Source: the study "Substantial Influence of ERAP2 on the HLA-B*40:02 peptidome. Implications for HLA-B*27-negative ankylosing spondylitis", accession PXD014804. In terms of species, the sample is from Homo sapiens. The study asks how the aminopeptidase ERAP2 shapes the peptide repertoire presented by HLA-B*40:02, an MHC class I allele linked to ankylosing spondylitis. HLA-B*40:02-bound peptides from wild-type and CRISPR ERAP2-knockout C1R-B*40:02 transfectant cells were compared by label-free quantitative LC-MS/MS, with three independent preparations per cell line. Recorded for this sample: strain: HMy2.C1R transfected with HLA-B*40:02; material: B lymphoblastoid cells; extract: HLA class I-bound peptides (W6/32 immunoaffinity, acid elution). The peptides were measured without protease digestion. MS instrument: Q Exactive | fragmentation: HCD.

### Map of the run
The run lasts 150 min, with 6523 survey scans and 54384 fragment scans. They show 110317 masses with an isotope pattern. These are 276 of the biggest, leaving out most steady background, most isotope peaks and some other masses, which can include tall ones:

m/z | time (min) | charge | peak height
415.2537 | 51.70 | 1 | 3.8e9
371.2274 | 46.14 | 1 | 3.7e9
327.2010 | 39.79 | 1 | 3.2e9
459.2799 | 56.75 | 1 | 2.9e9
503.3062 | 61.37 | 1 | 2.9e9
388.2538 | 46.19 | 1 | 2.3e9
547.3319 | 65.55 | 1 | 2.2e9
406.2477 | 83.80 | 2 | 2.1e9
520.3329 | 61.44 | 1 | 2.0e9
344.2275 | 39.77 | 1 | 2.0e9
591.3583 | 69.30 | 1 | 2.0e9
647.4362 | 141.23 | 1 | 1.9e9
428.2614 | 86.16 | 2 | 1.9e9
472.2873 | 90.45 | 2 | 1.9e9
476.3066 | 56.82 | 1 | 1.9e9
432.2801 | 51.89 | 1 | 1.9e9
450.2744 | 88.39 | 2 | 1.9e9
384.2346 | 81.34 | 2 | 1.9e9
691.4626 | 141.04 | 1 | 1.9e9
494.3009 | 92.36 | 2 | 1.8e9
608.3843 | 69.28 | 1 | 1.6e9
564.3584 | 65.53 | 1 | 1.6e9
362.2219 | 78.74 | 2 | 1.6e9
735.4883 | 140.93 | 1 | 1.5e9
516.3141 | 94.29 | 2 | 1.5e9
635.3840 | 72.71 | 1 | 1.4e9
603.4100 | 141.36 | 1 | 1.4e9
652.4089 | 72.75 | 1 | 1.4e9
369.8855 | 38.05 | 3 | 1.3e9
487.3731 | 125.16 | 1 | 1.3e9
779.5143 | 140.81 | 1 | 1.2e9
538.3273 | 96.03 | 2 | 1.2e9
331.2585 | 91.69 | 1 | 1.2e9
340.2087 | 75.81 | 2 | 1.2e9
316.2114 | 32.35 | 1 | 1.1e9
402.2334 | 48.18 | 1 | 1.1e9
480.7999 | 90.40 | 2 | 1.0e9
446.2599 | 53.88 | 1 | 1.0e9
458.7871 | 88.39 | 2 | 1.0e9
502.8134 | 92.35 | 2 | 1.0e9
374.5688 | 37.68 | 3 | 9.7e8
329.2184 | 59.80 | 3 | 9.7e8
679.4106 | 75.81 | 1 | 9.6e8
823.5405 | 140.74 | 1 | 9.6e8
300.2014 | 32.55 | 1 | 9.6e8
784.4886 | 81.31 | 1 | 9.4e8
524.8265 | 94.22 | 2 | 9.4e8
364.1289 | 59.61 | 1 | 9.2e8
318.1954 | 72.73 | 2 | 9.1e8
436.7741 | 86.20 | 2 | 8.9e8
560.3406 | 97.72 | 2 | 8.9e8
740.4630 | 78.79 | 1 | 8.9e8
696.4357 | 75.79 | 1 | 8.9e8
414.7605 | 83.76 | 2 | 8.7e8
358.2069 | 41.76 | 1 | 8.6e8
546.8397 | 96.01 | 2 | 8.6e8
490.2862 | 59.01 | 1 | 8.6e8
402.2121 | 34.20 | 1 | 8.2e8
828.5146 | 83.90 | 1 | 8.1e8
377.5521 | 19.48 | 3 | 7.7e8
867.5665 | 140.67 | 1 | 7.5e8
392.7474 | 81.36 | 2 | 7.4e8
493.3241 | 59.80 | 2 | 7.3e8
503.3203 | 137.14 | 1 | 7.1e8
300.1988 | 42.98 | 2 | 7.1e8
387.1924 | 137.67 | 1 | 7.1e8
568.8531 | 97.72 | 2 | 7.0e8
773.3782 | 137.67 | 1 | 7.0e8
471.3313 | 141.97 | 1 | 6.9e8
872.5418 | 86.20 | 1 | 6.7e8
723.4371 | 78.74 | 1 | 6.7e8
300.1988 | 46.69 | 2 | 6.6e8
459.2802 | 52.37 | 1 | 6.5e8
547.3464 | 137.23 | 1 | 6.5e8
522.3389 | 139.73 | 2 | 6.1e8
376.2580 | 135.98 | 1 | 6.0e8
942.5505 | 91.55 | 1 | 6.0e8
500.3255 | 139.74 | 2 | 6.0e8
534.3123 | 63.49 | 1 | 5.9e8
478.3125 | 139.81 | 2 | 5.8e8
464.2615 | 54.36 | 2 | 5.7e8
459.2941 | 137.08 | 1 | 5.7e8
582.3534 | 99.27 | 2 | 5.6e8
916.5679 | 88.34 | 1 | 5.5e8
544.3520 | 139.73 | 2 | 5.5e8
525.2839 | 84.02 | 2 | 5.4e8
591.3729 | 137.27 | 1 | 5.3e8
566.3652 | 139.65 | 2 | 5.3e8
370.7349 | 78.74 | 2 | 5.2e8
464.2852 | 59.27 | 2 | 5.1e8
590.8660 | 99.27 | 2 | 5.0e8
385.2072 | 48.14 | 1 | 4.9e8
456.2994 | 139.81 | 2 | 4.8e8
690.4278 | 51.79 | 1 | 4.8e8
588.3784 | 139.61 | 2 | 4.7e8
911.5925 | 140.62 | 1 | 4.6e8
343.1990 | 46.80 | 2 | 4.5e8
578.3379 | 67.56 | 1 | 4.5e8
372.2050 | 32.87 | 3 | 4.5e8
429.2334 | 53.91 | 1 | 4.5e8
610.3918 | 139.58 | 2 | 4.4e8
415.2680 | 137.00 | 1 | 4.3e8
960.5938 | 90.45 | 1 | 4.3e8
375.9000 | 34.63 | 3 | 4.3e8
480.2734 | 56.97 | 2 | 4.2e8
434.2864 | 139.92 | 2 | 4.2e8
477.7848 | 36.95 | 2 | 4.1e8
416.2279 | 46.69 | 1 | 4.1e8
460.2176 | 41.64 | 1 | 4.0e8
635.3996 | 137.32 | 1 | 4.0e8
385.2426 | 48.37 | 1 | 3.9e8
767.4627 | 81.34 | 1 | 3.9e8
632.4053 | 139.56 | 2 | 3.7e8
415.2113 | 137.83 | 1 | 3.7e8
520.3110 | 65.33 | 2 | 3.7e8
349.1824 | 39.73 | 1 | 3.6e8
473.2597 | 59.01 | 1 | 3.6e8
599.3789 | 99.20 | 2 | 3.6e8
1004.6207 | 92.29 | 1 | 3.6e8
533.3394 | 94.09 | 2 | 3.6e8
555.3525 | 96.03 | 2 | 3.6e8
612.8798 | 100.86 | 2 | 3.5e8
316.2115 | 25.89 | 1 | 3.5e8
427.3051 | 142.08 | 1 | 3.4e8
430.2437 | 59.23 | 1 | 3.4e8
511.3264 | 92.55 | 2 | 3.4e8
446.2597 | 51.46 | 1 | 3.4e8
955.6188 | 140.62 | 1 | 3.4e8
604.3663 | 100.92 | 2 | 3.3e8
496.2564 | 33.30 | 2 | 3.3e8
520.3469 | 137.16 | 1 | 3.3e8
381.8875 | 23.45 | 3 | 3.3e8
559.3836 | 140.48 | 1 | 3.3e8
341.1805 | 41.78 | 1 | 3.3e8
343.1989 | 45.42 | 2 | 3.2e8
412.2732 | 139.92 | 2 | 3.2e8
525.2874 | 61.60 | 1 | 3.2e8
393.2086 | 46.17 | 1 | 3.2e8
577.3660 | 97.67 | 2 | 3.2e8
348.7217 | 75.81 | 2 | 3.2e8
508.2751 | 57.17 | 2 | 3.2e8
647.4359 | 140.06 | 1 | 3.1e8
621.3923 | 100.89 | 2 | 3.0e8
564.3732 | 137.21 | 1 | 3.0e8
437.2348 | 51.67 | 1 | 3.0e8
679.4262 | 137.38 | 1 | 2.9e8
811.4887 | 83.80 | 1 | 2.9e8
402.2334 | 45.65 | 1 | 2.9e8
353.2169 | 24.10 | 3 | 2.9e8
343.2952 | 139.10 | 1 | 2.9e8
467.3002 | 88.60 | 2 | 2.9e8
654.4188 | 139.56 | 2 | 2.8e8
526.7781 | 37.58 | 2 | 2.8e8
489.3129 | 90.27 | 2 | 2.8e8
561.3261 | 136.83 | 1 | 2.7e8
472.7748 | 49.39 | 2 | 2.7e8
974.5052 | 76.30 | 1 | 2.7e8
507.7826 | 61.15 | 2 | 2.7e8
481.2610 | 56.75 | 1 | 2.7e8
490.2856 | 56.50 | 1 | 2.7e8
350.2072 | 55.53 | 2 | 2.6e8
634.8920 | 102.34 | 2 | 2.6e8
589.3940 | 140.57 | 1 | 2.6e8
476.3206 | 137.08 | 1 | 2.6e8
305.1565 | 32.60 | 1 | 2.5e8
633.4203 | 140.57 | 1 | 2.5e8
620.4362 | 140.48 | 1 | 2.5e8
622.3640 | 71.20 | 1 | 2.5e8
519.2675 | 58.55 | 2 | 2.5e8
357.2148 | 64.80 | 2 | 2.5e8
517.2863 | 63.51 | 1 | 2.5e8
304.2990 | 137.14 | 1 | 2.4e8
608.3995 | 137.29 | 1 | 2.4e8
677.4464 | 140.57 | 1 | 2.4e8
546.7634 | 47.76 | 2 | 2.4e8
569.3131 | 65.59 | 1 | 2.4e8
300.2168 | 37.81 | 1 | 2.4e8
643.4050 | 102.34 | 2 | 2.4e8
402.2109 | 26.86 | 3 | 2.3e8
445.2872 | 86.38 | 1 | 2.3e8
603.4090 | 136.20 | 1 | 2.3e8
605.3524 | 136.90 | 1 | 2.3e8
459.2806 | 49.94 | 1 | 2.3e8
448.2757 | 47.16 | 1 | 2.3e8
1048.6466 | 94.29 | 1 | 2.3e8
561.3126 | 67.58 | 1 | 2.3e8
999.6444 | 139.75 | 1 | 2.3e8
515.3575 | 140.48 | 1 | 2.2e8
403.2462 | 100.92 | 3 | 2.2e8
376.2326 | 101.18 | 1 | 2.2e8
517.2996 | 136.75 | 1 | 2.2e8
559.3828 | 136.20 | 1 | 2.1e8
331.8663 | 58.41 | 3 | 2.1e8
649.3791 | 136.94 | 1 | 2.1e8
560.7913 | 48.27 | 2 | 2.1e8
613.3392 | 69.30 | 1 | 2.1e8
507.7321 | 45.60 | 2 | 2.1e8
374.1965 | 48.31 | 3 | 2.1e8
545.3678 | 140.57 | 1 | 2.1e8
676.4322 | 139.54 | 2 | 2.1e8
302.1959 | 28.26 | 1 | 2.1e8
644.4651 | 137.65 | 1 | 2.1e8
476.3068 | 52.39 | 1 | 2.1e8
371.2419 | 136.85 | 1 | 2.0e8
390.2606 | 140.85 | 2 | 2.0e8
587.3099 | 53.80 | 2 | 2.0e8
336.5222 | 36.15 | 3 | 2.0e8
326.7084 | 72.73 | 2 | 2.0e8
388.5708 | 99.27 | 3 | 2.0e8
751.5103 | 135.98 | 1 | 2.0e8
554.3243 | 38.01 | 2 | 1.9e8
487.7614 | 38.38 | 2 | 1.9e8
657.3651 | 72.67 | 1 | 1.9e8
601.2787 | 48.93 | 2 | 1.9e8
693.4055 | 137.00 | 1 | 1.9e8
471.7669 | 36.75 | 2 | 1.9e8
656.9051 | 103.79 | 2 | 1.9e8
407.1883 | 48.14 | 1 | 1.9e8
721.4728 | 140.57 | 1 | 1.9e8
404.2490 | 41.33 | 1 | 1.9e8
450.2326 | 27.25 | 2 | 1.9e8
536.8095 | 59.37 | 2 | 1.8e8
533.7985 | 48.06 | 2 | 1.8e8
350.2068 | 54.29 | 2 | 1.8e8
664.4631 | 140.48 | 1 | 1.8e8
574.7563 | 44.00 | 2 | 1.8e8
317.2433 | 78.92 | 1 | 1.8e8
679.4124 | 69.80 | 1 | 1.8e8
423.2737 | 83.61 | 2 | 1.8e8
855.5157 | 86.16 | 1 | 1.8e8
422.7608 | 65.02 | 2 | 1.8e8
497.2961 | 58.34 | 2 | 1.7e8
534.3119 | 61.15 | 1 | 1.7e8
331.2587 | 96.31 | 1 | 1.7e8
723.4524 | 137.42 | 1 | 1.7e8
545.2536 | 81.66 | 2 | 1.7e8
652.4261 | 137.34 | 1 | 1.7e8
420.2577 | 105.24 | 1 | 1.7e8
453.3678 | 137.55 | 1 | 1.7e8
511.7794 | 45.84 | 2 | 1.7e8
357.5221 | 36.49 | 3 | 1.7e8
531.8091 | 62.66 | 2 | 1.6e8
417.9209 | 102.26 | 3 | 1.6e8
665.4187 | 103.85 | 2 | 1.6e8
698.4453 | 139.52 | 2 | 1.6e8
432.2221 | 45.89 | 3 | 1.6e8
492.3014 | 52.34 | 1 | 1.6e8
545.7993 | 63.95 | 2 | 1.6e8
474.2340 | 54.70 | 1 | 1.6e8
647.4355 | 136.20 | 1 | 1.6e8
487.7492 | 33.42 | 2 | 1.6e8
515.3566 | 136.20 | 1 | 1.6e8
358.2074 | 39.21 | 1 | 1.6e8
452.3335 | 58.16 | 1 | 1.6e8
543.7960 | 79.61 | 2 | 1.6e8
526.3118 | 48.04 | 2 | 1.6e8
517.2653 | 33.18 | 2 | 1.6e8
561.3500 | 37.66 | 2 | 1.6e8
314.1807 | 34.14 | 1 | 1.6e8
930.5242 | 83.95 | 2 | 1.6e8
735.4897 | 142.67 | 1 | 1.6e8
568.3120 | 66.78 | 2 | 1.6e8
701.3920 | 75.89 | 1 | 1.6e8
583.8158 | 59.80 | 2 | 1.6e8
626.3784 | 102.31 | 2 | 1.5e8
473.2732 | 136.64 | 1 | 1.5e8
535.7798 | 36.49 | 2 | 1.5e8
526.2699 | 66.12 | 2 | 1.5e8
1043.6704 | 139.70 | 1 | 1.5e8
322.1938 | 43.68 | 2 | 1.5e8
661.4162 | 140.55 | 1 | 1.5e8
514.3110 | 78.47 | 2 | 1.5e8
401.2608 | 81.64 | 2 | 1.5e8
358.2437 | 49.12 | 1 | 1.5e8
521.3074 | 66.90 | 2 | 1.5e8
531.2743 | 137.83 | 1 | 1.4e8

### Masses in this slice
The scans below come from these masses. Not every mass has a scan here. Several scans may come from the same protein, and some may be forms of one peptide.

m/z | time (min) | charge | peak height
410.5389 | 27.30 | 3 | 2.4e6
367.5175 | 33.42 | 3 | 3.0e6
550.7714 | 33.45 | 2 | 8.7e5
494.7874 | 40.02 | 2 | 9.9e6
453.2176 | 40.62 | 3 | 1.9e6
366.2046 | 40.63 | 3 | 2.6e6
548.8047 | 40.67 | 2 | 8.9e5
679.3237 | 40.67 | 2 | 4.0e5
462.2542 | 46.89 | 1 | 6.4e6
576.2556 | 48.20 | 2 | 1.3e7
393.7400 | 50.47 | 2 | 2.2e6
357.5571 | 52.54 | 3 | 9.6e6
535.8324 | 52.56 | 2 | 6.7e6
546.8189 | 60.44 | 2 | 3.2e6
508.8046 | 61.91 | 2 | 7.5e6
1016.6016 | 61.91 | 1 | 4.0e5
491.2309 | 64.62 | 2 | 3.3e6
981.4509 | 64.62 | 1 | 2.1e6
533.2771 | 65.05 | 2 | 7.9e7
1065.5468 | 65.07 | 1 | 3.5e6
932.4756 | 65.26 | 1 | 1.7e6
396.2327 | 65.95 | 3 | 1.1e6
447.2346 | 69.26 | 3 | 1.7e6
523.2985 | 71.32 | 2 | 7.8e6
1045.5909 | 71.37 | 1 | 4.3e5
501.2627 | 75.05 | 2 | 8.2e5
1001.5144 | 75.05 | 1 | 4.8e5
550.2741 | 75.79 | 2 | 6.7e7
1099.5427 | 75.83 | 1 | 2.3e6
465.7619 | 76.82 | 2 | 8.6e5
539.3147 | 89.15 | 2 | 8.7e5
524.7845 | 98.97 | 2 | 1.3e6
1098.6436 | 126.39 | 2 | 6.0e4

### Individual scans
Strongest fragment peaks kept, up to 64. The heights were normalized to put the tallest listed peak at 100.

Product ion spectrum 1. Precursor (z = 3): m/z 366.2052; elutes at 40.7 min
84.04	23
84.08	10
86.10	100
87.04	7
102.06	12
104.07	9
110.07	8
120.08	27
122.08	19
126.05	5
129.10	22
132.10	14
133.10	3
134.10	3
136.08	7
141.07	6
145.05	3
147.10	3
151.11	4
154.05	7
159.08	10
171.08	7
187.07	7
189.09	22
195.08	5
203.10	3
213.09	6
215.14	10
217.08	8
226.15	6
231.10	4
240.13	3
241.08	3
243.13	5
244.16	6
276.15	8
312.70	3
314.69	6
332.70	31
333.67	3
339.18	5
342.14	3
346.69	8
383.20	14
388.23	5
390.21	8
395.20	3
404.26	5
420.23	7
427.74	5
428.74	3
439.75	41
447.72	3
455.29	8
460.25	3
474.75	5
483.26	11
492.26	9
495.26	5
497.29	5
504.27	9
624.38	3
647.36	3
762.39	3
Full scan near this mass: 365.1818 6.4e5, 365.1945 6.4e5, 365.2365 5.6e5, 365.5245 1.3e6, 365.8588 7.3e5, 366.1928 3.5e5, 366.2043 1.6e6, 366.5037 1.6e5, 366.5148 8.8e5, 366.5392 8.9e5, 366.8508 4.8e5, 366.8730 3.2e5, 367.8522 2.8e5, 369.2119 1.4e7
Peptide call: LETEHKVQL [very strong, 98%]
From: Pericentrin (PCNT, O95613)
What each peak is:
132.10	y1
244.16	y4++
624.38	y5
312.70	y5++
427.74	y7++
492.26	y8++
243.13	b2
483.26	b8++
215.14	a2
395.20	internal EHK
84.04	imm. E-H2O
84.08	imm. K-NH3
86.10	imm. L/I
102.06	imm. E
110.07	imm. H

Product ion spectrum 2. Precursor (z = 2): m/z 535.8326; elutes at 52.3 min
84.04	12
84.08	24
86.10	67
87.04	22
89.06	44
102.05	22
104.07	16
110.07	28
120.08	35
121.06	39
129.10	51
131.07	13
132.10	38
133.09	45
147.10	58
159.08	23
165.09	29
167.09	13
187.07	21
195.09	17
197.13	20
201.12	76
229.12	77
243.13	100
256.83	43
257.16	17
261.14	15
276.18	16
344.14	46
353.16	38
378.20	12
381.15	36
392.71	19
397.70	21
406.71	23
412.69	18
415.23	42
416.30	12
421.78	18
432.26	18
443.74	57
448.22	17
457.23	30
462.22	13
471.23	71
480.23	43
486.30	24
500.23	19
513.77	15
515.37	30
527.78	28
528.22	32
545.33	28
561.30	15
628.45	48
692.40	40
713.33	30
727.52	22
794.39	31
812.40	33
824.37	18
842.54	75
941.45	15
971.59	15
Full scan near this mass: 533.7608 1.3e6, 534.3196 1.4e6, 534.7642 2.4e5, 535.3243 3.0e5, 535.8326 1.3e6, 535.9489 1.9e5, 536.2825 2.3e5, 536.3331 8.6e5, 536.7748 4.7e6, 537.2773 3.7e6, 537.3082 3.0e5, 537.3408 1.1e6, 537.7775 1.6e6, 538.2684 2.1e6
Peptide call: VEDVIVRKL [very strong, 99%]
From: Bromodomain-containing protein 8 (BRD8, Q9H0E9)
What each peak is:
132.10	y1
416.30	y3
515.37	y4
628.45	y5
727.52	y6
842.54	y7
421.78	y7++
971.59	y8
486.30	y8++
229.12	b2
344.14	b3
201.12	a2
457.23	internal EDVI
84.04	imm. E-H2O
84.08	imm. K-NH3
86.10	imm. L/I
102.05	imm. E
Another precursor seems to contribute: GEGHFGKVEL (2+), giving b2 187.07, y2 261.14, b4 381.15, b5 528.22, y5 545.33, y6 692.40, b7 713.33, b8 812.40, b9 941.45

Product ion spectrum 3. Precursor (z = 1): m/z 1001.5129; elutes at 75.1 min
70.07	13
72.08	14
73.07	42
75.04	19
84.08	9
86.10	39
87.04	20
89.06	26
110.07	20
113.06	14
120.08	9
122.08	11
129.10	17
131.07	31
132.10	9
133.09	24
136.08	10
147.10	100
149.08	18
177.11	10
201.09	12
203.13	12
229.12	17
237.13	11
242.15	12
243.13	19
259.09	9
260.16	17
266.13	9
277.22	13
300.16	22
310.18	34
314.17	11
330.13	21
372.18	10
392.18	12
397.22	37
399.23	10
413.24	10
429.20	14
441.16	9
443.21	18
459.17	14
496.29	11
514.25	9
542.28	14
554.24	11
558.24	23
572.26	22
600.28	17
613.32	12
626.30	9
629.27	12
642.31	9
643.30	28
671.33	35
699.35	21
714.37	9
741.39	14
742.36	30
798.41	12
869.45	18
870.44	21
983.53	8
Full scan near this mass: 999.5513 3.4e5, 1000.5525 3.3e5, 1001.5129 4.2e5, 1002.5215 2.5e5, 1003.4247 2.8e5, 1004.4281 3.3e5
Peptide call: VEAEELAQL [strong, 90%]; alternatively AVEELAEQL [very weak, 10%]
Another sequence also explains some of the peaks.
From: Migration and invasion-inhibitory protein (MIIP, Q5JXC2)
What each peak is for the leading candidate:
132.10	y1
260.16	y2
229.12	b2
300.16	b3
429.20	b4
558.24	b5
671.33	b6
742.36	b7
242.15	y2-H2O
714.37	a7
72.08	imm. V
86.10	imm. L/I

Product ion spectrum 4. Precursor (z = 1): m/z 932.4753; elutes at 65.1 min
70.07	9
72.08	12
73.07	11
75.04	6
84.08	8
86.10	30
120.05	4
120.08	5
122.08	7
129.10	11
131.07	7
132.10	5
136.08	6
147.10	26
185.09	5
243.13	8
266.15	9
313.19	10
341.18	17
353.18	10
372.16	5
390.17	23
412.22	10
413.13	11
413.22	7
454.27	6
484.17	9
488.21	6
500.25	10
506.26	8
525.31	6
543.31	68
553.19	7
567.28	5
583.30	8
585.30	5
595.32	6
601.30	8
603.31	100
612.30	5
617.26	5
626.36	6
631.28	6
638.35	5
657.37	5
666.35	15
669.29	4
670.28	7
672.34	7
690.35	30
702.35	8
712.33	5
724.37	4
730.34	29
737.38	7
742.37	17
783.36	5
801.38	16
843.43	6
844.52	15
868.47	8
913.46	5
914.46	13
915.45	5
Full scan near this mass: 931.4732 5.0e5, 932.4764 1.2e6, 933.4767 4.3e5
Peptide call: LEM(ox)PSGVAL [very strong, 99%]
From: Trafficking protein particle complex subunit 10 (TRAPPC10, P48553)
What each peak is:
132.10	y1
543.31	y6
690.35	y7
243.13	b2
390.17	b3
631.28	b6
730.34	b7
801.38	b8
525.31	y6-H2O
672.34	y7-H2O
567.28	b6-CH4SO
666.35	b7-CH4SO
712.33	b7-H2O
737.38	b8-CH4SO
702.35	a7
914.46	parent-H2O
915.45	parent-NH3
341.18	internal PSGV
412.22	internal PSGVA
70.07	imm. P
72.08	imm. V
86.10	imm. L/I

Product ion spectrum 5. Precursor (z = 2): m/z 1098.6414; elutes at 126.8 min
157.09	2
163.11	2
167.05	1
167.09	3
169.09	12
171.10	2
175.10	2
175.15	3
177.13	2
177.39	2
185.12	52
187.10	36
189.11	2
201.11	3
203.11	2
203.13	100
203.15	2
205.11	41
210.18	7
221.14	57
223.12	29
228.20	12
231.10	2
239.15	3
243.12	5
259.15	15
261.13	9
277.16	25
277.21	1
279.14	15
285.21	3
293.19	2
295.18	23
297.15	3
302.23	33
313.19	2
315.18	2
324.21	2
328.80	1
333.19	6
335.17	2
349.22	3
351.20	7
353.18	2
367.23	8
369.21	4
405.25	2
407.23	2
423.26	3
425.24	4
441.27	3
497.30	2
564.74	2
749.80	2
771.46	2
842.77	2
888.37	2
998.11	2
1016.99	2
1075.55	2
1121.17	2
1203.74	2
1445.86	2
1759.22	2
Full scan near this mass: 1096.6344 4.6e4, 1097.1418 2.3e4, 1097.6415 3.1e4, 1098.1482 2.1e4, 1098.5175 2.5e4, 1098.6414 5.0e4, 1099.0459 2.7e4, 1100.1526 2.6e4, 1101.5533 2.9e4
Peptide call: unassigned

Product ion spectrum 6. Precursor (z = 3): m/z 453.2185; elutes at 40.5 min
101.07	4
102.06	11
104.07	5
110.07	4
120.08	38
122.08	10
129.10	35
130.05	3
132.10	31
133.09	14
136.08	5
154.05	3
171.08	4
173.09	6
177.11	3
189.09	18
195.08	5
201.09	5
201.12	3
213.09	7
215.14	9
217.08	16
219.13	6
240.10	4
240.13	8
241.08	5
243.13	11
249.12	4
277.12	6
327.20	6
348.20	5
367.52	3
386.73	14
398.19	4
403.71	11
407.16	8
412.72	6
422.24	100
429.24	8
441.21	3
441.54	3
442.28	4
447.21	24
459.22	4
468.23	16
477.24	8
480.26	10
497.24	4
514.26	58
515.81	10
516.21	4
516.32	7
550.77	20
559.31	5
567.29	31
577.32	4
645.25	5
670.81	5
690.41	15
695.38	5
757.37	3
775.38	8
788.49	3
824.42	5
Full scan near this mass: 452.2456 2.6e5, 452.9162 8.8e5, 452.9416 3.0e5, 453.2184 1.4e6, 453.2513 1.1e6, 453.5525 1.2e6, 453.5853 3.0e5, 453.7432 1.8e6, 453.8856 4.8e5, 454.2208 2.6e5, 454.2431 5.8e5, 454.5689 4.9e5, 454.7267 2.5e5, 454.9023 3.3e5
Peptide call: QEFEEKSGRTF [very strong, 99%]
From: RNA polymerase II subunit A C-terminal domain phosphatase SSU72 (SSU72, Q9NP77)
What each peak is:
480.26	y4
567.29	y5
695.38	y6
348.20	y6++
824.42	y7
412.72	y7++
477.24	y8++
550.77	y9++
367.52	y9+++
249.12	y2-H2O
403.71	y7-H2O++
468.23	y8-H2O++
240.10	b2-H2O
241.08	b2-NH3
516.21	b4-H2O
645.25	b5-H2O
101.07	a1
447.21	parent-H2O+++
102.06	imm. E
120.08	imm. F

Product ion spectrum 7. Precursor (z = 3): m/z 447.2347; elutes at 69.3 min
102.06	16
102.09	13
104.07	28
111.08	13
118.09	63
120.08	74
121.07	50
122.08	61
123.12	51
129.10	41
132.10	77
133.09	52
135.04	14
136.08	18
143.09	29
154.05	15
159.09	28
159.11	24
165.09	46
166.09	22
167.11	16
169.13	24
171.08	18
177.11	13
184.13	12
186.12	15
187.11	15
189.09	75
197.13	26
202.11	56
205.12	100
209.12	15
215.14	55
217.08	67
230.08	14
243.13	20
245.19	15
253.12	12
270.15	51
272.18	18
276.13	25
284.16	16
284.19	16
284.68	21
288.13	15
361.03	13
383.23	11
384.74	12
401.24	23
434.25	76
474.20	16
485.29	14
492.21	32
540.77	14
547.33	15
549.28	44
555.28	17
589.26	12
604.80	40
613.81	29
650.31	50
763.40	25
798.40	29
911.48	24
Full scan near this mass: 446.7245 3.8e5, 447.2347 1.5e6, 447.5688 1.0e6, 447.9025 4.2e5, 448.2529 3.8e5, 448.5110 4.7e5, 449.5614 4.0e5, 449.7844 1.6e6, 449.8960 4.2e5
Peptide call: LEWLDKSKSSF [very strong, 99%]
From: Vacuolar protein-sorting-associated protein 25 (VPS25, Q9BRG1)
What each peak is:
166.09	y1
253.12	y2
555.28	y5
798.40	y7
911.48	y8
549.28	y9++
613.81	y10++
243.13	b2
540.77	y9-NH3++
604.80	y10-H2O++
215.14	a2
102.06	imm. E
120.08	imm. F
159.09	imm. W

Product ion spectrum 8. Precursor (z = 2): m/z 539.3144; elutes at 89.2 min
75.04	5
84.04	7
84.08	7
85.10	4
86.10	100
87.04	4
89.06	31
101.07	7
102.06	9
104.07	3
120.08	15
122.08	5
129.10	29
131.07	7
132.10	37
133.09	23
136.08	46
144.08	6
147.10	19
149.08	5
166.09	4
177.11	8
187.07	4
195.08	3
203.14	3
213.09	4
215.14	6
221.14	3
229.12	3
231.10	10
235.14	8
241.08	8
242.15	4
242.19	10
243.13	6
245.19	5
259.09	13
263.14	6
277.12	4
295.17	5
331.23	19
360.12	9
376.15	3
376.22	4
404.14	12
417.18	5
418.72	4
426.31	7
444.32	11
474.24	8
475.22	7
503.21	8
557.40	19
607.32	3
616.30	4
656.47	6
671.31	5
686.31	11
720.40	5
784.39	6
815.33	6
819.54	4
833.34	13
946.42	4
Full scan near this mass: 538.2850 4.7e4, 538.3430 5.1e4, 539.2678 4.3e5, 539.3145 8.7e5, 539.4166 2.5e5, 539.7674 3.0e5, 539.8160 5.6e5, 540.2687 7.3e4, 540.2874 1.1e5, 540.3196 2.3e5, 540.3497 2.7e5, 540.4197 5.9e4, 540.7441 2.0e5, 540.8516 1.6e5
Peptide call: EEYVLLKAL [very strong, 99%]
From: Steroid hormone receptor ERR1 (ESRRA, P11474)
What each peak is:
132.10	y1
203.14	y2
331.23	y3
444.32	y4
557.40	y5
656.47	y6
819.54	y7
259.09	b2
426.31	y4-H2O
241.08	b2-H2O
404.14	b3-H2O
503.21	b4-H2O
616.30	b5-H2O
102.06	a1
231.10	a2
235.14	internal YV-CO
242.19	internal LK
263.14	internal YV
376.22	internal YVL
84.04	imm. E-H2O
84.08	imm. K-NH3
86.10	imm. L/I
136.08	imm. Y

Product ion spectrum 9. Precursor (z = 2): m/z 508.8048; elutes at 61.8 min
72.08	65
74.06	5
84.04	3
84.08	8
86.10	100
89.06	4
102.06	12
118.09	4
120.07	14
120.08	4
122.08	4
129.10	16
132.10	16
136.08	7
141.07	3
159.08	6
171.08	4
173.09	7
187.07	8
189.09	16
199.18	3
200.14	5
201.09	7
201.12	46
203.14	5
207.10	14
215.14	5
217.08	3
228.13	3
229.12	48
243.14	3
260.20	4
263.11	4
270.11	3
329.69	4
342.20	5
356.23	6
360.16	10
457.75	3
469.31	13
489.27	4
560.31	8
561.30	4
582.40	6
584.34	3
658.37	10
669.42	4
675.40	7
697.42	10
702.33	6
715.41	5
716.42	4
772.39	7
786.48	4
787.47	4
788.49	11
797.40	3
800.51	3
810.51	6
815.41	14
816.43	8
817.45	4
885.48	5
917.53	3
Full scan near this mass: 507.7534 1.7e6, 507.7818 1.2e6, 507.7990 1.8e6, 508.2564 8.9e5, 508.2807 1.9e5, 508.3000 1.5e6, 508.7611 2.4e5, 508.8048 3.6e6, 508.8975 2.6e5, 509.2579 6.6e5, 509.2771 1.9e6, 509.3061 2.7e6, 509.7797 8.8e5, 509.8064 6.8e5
Peptide call: VEINKIIST [strong, 95%]
From: Vesicle-associated membrane protein-associated protein B/C (VAPB, O95292)
What each peak is:
120.07	y1
207.10	y2
675.40	y6
788.49	y7
917.53	y8
229.12	b2
342.20	b3
584.34	b5
697.42	b6
810.51	b7
102.06	y1-H2O
189.09	y2-H2O
201.12	a2
200.14	internal IN-CO
228.13	internal IN
243.14	internal NK
356.23	internal INK
469.31	internal INKI
72.08	imm. V
74.06	imm. T
84.04	imm. E-H2O
84.08	imm. K-NH3
86.10	imm. L/I

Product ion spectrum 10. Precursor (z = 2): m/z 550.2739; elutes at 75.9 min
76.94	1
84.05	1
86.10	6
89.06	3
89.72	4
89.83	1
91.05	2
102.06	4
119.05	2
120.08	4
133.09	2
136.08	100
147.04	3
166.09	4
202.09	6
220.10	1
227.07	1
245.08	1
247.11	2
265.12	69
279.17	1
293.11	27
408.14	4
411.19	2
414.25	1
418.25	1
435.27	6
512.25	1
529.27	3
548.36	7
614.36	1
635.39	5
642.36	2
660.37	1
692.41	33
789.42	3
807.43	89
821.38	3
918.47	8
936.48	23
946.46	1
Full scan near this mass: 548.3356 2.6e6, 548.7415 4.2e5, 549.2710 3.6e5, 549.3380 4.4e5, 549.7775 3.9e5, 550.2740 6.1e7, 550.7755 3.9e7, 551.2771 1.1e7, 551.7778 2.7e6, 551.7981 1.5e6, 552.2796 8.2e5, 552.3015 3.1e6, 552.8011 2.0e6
Peptide call: YEDGSIRIF [very strong, 99%]
From: WD repeat-containing protein 3 (WDR3, Q9UNX4)
What each peak is:
166.09	y1
279.17	y2
435.27	y3
548.36	y4
635.39	y5
692.41	y6
807.43	y7
936.48	y8
293.11	b2
408.14	b3
821.38	b7
411.19	b7++
418.25	y3-NH3
789.42	y7-H2O
918.47	y8-H2O
265.12	a2
227.07	internal ED-H2O
245.08	internal ED
414.25	internal GSIR
84.05	imm. E-H2O
86.10	imm. L/I
102.06	imm. E
120.08	imm. F
136.08	imm. Y

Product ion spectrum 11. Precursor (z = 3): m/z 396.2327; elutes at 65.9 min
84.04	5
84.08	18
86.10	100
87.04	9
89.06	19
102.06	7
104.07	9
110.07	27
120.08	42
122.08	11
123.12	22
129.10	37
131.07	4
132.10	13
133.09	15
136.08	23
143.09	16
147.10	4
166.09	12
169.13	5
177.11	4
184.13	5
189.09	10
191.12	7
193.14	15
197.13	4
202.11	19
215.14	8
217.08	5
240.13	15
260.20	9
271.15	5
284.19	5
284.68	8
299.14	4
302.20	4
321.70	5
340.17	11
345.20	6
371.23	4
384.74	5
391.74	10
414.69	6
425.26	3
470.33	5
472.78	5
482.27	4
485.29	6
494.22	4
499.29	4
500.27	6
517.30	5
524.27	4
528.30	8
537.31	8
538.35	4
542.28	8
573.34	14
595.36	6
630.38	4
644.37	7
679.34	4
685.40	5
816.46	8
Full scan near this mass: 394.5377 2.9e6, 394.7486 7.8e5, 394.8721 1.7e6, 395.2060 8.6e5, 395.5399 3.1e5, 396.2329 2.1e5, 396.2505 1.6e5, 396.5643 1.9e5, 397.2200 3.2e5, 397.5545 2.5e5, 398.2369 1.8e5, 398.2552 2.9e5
Peptide call: LEKWIQEKL [very strong, 99%]
From: Spectrin alpha chain, non-erythrocytic 1 (SPTAN1, Q13813)
What each peak is:
132.10	y1
260.20	y2
517.30	y4
630.38	y5
816.46	y6
472.78	y7++
537.31	y8++
371.23	b3
528.30	b8++
499.29	y4-H2O
500.27	y4-NH3
177.11	b3-H2O++
215.14	a2
84.04	imm. E-H2O
84.08	imm. K-NH3
86.10	imm. L/I
102.06	imm. E

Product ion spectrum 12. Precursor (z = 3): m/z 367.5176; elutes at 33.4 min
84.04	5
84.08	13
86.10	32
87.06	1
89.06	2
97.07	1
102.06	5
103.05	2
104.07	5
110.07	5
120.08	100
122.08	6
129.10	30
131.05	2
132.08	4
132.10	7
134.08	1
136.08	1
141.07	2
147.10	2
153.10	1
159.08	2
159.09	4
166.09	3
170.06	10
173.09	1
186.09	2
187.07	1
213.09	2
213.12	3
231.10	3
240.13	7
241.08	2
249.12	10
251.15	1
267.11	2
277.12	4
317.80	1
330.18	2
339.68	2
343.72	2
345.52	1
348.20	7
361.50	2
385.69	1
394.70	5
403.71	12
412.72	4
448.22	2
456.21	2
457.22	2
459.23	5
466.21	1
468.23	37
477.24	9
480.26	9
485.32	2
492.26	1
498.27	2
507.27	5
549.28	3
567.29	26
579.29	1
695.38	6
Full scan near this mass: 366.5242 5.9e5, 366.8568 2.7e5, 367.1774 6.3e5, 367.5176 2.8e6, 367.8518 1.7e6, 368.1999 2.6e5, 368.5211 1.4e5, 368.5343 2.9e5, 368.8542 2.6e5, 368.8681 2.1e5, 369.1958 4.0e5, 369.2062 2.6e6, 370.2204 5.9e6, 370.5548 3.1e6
Relative to scan 6, this peptide measures about 257.10 Da lighter. The peaks in common include scan 6's y4, y5, y6, y6++, y7++ and y8++.
Peptide call: FEEKSGRTF [very strong, 99%]
From: RNA polymerase II subunit A C-terminal domain phosphatase SSU72 (SSU72, Q9NP77)
What each peak is:
166.09	y1
480.26	y4
567.29	y5
695.38	y6
348.20	y6++
412.72	y7++
477.24	y8++
277.12	b2
468.23	b8++
549.28	y5-H2O
339.68	y6-NH3++
403.71	y7-H2O++
459.23	b8-H2O++
249.12	a2
84.04	imm. E-H2O
84.08	imm. K-NH3
102.06	imm. E
120.08	imm. F

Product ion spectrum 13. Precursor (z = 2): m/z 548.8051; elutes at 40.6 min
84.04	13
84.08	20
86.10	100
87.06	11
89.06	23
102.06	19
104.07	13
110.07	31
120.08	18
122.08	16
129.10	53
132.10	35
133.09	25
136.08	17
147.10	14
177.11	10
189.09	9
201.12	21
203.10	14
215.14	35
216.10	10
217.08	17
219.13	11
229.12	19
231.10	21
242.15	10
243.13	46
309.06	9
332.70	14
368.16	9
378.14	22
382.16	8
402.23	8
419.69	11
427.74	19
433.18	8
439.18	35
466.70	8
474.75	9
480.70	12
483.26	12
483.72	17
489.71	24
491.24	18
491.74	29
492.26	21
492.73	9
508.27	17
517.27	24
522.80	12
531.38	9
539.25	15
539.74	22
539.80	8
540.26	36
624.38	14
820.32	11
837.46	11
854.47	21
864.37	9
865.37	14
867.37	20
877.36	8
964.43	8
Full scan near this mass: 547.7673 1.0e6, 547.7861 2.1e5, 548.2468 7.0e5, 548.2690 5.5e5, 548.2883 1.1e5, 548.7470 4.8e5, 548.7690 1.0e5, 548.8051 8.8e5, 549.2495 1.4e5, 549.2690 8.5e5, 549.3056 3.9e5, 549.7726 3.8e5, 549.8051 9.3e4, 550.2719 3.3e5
Same neutral mass as scan 1, at another charge and at about the same time. Recurring here: that scan's b2, b8++, y1, y5, y7++ and y8++.
Peptide call: LETEHKVQL [very strong, 99%]
From: Pericentrin (PCNT, O95613)
What each peak is:
132.10	y1
624.38	y5
854.47	y7
427.74	y7++
492.26	y8++
243.13	b2
483.26	b8++
242.15	y2-H2O
474.75	b8-NH3++
215.14	a2
84.04	imm. E-H2O
84.08	imm. K-NH3
86.10	imm. L/I
102.06	imm. E
110.07	imm. H

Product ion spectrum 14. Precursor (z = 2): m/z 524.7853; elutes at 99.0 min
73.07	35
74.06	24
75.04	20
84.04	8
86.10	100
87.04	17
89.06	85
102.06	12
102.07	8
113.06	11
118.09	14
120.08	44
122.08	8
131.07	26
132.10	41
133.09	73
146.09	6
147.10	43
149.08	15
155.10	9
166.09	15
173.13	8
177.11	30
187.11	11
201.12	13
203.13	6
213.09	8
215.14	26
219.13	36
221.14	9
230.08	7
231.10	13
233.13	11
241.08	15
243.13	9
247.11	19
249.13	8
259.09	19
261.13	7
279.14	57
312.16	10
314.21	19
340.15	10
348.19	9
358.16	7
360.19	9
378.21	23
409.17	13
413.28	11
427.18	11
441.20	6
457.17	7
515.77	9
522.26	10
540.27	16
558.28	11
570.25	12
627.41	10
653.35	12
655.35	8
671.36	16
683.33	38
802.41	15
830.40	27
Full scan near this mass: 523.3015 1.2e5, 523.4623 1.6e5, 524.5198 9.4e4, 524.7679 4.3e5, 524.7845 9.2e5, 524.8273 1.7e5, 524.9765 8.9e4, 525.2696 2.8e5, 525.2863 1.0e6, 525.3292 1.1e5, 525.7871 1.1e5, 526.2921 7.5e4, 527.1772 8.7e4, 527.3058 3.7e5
Peptide call: EEVSLIVM(ox)L [very strong, 99%]
From: Tyrosine-protein phosphatase non-receptor type 7 (PTPN7, P35236)
What each peak is:
132.10	y1
279.14	y2
378.21	y3
259.09	b2
358.16	b3
558.28	b5
671.36	b6
215.14	y2-CH4SO
261.13	y2-H2O
314.21	y3-CH4SO
360.19	y3-H2O
627.41	y6-CH4SO
241.08	b2-H2O
340.15	b3-H2O
427.18	b4-H2O
540.27	b5-H2O
653.35	b6-H2O
102.06	a1
231.10	a2
413.28	internal VSLI
84.04	imm. E-H2O
86.10	imm. L/I

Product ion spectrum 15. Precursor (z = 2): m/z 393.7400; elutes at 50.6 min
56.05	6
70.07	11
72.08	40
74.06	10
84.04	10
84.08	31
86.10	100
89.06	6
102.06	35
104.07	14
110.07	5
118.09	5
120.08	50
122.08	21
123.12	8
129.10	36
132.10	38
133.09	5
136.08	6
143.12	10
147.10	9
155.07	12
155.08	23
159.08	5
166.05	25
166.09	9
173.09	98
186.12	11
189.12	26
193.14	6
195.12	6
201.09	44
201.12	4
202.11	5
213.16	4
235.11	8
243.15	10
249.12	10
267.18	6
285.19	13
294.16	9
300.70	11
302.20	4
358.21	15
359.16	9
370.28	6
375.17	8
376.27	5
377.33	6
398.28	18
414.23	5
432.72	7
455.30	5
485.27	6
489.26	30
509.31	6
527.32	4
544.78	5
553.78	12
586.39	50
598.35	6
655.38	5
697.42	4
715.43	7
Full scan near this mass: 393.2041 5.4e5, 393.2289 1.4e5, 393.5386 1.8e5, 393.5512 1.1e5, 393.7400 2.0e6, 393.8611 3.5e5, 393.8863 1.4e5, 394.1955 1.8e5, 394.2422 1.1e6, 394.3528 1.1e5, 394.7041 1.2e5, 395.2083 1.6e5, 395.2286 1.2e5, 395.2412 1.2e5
Peptide call: AEGKVIGL [weak, 50%]; alternatively AEGVKLGI [weak, 50%]
Another sequence also explains some of the peaks.
From: Cell division cycle-associated protein 2 (CDCA2, Q69YH5), if the peptide is right
What each peak is for the leading candidate:
132.10	y1
189.12	y2
302.20	y3
586.39	y6
715.43	y7
201.09	b2
485.27	b5
598.35	b6
655.38	b7
697.42	y7-H2O
173.09	a2
186.12	internal GK
213.16	internal VI
285.19	internal GKV
398.28	internal GKVI
414.23	internal EGKV
72.08	imm. V
84.04	imm. E-H2O
84.08	imm. K-NH3
86.10	imm. L/I
102.06	imm. E

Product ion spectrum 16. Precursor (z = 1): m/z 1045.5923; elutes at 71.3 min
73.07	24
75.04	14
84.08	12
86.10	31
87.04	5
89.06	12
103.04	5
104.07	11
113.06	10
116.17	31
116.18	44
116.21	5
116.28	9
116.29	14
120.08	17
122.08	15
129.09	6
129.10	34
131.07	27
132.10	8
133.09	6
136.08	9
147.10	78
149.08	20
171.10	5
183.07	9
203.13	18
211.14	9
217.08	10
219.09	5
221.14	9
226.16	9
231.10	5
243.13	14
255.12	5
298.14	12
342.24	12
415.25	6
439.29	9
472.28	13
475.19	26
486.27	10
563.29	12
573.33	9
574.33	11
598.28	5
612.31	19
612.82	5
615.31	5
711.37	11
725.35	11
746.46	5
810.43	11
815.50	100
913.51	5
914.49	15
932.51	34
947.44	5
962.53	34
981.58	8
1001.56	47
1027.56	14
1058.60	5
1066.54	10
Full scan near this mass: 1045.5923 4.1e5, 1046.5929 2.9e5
Peptide call: TEVRELVSL [very strong, 98%]
From: Cytoskeleton-associated protein 4 (CKAP4, Q07065)
What each peak is:
132.10	y1
815.50	y7
231.10	b2
486.27	b4
615.31	b5
914.49	b8
598.28	b5-NH3
711.37	b6-NH3
810.43	b7-NH3
1027.56	parent-H2O
86.10	imm. L/I

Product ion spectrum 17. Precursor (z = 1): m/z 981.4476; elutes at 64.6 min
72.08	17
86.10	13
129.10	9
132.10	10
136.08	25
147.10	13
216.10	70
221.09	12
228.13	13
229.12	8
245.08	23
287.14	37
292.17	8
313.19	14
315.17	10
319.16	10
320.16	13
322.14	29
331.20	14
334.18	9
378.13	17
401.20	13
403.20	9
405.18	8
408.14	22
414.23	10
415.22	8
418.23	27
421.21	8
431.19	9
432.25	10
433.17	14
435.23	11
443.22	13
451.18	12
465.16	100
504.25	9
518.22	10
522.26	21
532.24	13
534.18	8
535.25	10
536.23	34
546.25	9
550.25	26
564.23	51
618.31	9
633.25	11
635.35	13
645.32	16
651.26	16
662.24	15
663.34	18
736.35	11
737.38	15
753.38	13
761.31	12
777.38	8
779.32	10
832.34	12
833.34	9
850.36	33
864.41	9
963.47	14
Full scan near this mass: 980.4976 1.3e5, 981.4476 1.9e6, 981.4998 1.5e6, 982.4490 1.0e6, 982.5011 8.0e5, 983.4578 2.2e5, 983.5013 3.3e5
Peptide call: DEYGVSQAL [strong, 90%]
From: SWI/SNF-related matrix-associated actin-dependent regulator of chromatin subfamily A member 4 (SMARCA4, P51532)
What each peak is:
132.10	y1
331.20	y3
418.23	y4
737.38	y7
245.08	b2
408.14	b3
465.16	b4
564.23	b5
651.26	b6
779.32	b7
850.36	b8
313.19	y3-H2O
401.20	y4-NH3
633.25	b6-H2O
761.31	b7-H2O
832.34	b8-H2O
833.34	b8-NH3
536.23	a5
287.14	internal SQA
315.17	internal VSQ
320.16	internal YGV
72.08	imm. V
86.10	imm. L/I
136.08	imm. Y
Another precursor seems to contribute: VETGYLNSV (1+), giving b2 229.12, y3 319.16, y4 432.25, b5 550.25, b6 663.34, y7 753.38, b7 777.38, b8 864.41

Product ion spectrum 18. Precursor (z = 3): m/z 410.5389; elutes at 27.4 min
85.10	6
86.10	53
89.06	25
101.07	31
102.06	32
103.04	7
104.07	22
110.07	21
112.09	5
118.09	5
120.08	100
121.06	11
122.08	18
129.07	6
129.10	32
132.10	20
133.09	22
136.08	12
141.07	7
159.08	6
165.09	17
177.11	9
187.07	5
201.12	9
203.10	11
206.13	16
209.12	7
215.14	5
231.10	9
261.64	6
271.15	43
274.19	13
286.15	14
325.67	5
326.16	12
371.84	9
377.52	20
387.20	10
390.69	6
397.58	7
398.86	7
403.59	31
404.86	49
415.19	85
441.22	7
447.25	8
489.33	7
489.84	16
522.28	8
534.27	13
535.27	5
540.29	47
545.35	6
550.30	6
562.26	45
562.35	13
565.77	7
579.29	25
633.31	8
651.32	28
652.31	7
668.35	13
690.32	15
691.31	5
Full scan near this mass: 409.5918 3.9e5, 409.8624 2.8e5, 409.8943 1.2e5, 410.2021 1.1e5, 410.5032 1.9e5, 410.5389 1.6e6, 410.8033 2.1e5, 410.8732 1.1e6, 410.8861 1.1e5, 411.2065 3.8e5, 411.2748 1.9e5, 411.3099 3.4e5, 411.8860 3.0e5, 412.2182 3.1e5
Peptide call: REEFQEHRV [very strong, 99%]
From: tRNA (adenine(58)-N(1))-methyltransferase catalytic subunit TRMT61A (TRMT61A, Q96FX7)
What each peak is:
118.09	y1
274.19	y2
206.13	y3++
540.29	y4
668.35	y5
286.15	b2
415.19	b3
562.26	b4
690.32	b5
522.28	y4-H2O
261.64	y4-H2O++
651.32	y5-NH3
325.67	y5-H2O++
326.16	y5-NH3++
387.20	a3
534.27	a4
404.86	parent-NH3+++
101.07	imm. Q
102.06	imm. E
110.07	imm. H
112.09	imm. R-NH3
120.08	imm. F

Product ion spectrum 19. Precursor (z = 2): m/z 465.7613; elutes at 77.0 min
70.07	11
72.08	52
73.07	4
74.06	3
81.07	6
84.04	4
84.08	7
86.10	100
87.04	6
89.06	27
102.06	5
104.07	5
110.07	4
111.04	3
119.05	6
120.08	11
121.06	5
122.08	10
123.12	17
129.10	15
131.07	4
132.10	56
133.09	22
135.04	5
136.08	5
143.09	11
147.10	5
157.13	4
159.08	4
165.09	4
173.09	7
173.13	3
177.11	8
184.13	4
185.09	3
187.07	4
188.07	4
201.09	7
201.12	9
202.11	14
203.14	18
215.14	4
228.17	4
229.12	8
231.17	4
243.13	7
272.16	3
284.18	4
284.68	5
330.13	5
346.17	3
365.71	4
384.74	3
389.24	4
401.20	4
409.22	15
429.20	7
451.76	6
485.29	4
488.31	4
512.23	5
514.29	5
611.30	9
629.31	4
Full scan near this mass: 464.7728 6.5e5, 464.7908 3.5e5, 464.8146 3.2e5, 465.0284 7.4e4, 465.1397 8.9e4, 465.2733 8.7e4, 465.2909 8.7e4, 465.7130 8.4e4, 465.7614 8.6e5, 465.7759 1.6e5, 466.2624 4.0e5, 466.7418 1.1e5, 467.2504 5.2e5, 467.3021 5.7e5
Peptide call: AEEVVTVAL [weak, 50%]; alternatively LSALEDVAL [weak, 50%]
Another sequence also explains some of the peaks.
From: UBX domain-containing protein 8 (UBXN8, O00124), if the peptide is right
What each peak is for the leading candidate:
132.10	y1
203.14	y2
201.09	b2
330.13	b3
429.20	b4
629.31	b6
611.30	b6-H2O
173.09	a2
401.20	a4
173.13	internal VT-CO
201.12	internal VT
229.12	internal EV
272.16	internal TVA
72.08	imm. V
74.06	imm. T
84.04	imm. E-H2O
86.10	imm. L/I
102.06	imm. E

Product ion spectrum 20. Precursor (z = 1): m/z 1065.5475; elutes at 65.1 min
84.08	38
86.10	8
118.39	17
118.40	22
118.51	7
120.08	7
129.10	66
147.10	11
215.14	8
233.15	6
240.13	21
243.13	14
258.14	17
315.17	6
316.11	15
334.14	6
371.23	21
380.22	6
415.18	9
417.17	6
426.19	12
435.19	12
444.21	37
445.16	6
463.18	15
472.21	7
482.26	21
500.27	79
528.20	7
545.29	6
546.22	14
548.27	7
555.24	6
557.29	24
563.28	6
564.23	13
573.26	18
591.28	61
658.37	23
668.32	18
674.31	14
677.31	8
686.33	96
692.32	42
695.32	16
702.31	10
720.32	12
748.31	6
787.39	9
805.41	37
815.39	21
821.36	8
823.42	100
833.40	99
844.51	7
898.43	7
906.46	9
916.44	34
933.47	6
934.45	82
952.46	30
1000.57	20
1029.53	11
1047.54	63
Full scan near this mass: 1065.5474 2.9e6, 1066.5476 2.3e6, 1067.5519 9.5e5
Peptide call: IEKEGEFTL [very strong, 99%]
From: Non-structural maintenance of chromosomes element 1 homolog (NSMCE1, Q8WV22)
What each peak is:
233.15	y2
380.22	y3
695.32	y6
823.42	y7
952.46	y8
243.13	b2
371.23	b3
500.27	b4
557.29	b5
686.33	b6
833.40	b7
934.45	b8
548.27	y5-H2O
677.31	y6-H2O
805.41	y7-H2O
482.26	b4-H2O
668.32	b6-H2O
815.39	b7-H2O
916.44	b8-H2O
215.14	a2
906.46	a8
1047.54	parent-H2O
240.13	internal EK-H2O
258.14	internal EK
315.17	internal KEG
316.11	internal EGE
334.14	internal GEF
435.19	internal GEFT
444.21	internal EKEG
463.18	internal EGEF
84.08	imm. K-NH3
86.10	imm. L/I
120.08	imm. F

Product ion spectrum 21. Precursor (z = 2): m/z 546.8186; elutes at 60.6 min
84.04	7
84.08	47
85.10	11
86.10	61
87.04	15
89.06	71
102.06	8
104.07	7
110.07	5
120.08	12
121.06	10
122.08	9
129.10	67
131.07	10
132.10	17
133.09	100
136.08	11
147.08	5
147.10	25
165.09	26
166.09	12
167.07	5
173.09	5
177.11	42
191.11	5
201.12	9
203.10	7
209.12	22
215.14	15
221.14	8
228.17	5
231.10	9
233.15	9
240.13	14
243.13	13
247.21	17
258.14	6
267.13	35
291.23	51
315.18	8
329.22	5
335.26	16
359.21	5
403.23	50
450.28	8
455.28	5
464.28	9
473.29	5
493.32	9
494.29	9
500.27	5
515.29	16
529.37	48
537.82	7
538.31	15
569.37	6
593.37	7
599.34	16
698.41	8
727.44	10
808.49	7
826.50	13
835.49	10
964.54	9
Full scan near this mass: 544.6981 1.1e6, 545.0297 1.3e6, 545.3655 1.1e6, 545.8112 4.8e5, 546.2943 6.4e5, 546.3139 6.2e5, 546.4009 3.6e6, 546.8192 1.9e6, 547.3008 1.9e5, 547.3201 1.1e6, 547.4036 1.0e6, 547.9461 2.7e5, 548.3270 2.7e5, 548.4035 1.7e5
Peptide call: KEEIVKVTF [very strong, 99%]
From: Acetoacetyl-CoA synthetase (AACS, Q86V21)
What each peak is:
166.09	y1
267.13	y2
494.29	y4
593.37	y5
835.49	y7
964.54	y8
258.14	b2
500.27	b4
599.34	b5
727.44	b6
826.50	b7
464.28	b8++
240.13	b2-H2O
808.49	b7-H2O
455.28	b8-H2O++
537.82	parent-H2O++
538.31	parent-NH3++
329.22	internal KVT
84.04	imm. E-H2O
84.08	imm. K-NH3
86.10	imm. L/I
102.06	imm. E
120.08	imm. F

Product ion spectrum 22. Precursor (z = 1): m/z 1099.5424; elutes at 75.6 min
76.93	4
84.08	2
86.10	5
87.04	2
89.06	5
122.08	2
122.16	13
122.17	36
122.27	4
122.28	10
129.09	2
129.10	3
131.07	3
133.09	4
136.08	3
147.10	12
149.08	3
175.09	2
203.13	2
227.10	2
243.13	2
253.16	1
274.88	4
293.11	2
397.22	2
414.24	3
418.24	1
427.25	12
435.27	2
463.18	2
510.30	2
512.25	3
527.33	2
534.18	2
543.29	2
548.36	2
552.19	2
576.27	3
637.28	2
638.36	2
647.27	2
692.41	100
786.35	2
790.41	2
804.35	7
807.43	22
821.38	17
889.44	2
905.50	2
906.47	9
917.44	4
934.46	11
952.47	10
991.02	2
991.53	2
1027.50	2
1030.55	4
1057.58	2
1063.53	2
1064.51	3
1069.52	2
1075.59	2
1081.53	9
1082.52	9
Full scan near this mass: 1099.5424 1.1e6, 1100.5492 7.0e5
The same neutral mass as scan 10, in a different charge state and at about the same time. The peaks in common include scan 10's b2, b7, y3, y4, y6 and y7.
Peptide call: YEDGSIRIF [very strong, 99%]
From: WD repeat-containing protein 3 (WDR3, Q9UNX4)
What each peak is:
435.27	y3
548.36	y4
692.41	y6
807.43	y7
293.11	b2
552.19	b5
821.38	b7
934.46	b8
790.41	y7-NH3
534.18	b5-H2O
647.27	b6-H2O
804.35	b7-NH3
917.44	b8-NH3
906.47	a8
1081.53	parent-H2O
1082.52	parent-NH3
414.24	internal GSIR
86.10	imm. L/I
136.08	imm. Y

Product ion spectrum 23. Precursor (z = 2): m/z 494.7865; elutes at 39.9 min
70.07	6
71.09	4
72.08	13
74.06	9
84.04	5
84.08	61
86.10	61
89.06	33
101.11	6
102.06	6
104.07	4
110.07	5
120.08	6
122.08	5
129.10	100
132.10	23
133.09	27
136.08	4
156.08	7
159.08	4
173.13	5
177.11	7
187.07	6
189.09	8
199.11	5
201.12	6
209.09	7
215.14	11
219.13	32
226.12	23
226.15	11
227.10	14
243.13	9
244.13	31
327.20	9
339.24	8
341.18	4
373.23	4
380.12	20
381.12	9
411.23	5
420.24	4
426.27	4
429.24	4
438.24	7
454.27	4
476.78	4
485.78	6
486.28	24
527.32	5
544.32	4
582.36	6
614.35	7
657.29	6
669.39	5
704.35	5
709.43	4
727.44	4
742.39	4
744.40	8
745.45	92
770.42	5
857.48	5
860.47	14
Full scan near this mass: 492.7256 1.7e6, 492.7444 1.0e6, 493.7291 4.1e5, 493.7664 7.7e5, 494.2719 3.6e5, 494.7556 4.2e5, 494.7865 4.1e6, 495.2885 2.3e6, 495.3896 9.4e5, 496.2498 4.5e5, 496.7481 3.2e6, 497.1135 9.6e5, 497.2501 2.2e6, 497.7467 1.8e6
Peptide call: KDPKISTSL [very strong, 99%]
From: Plastin-2 (LCP1, P13796)
What each peak is:
132.10	y1
219.13	y2
745.45	y7
373.23	y7++
860.47	y8
244.13	b2
341.18	b3
582.36	b5
669.39	b6
857.48	b8
429.24	b8++
201.12	y2-H2O
727.44	y7-H2O
226.12	b2-H2O
227.10	b2-NH3
420.24	b8-H2O++
101.11	a1
485.78	parent-H2O++
486.28	parent-NH3++
189.09	internal ST
226.15	internal PK
339.24	internal PKI
426.27	internal PKIS
454.27	internal DPKI
527.32	internal PKIST
614.35	internal PKISTS
70.07	imm. P
74.06	imm. T
84.08	imm. K-NH3
86.10	imm. L/I

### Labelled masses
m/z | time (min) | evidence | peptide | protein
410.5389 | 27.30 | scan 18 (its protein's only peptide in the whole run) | REEFQEHRV | TRMT61A (rests on one peptide)
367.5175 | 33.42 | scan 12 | FEEKSGRTF | SSU72
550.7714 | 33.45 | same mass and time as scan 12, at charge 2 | FEEKSGRTF | SSU72
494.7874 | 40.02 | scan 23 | KDPKISTSL | LCP1
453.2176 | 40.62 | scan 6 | QEFEEKSGRTF | SSU72
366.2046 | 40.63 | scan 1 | LETEHKVQL | PCNT
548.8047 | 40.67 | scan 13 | LETEHKVQL | PCNT
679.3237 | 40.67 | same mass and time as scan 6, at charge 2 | QEFEEKSGRTF | SSU72
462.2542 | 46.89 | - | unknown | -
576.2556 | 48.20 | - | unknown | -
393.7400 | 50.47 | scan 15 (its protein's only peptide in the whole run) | AEGKVIGL (only a guess) | CDCA2, if the peptide is right (rests on one peptide)
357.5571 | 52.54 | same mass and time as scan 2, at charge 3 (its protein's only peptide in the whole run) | VEDVIVRKL | BRD8 (rests on one peptide)
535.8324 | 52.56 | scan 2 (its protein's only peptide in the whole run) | VEDVIVRKL | BRD8 (rests on one peptide)
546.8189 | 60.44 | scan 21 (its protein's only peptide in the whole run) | KEEIVKVTF | AACS (rests on one peptide)
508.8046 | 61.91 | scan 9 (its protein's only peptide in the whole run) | VEINKIIST | VAPB (rests on one peptide)
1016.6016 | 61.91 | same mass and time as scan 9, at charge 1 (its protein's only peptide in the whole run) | VEINKIIST | VAPB (rests on one peptide)
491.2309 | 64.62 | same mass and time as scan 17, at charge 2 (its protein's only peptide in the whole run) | DEYGVSQAL | SMARCA4 (rests on one peptide)
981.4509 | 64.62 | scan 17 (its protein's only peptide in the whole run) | DEYGVSQAL | SMARCA4 (rests on one peptide)
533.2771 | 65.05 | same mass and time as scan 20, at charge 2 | IEKEGEFTL | NSMCE1
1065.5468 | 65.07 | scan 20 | IEKEGEFTL | NSMCE1
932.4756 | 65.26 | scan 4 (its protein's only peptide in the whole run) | LEM(ox)PSGVAL | TRAPPC10 (rests on one peptide)
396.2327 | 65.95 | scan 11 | LEKWIQEKL | SPTAN1
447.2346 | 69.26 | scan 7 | LEWLDKSKSSF | VPS25
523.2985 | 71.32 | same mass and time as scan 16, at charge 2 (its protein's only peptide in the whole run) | TEVRELVSL | CKAP4 (rests on one peptide)
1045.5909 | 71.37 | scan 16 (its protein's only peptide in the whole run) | TEVRELVSL | CKAP4 (rests on one peptide)
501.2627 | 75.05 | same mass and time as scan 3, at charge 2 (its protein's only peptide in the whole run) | VEAEELAQL | MIIP (rests on one peptide)
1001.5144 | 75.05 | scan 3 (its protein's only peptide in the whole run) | VEAEELAQL | MIIP (rests on one peptide)
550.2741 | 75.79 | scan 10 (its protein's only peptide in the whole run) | YEDGSIRIF | WDR3 (rests on one peptide)
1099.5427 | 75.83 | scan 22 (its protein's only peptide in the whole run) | YEDGSIRIF | WDR3 (rests on one peptide)
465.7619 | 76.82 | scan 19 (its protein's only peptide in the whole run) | AEEVVTVAL (only a guess) | UBXN8, if the peptide is right (rests on one peptide)
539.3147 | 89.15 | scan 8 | EEYVLLKAL | ESRRA
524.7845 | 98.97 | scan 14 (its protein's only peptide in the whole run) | EEVSLIVM(ox)L | PTPN7 (rests on one peptide)
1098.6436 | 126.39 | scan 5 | unknown | -

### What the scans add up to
- Scans 6 and 12: 2 peptides of RNA polymerase II subunit A C-terminal domain phosphatase SSU72 (SSU72, Q9NP77). These scans cover residues 177-187 of its 194 residues.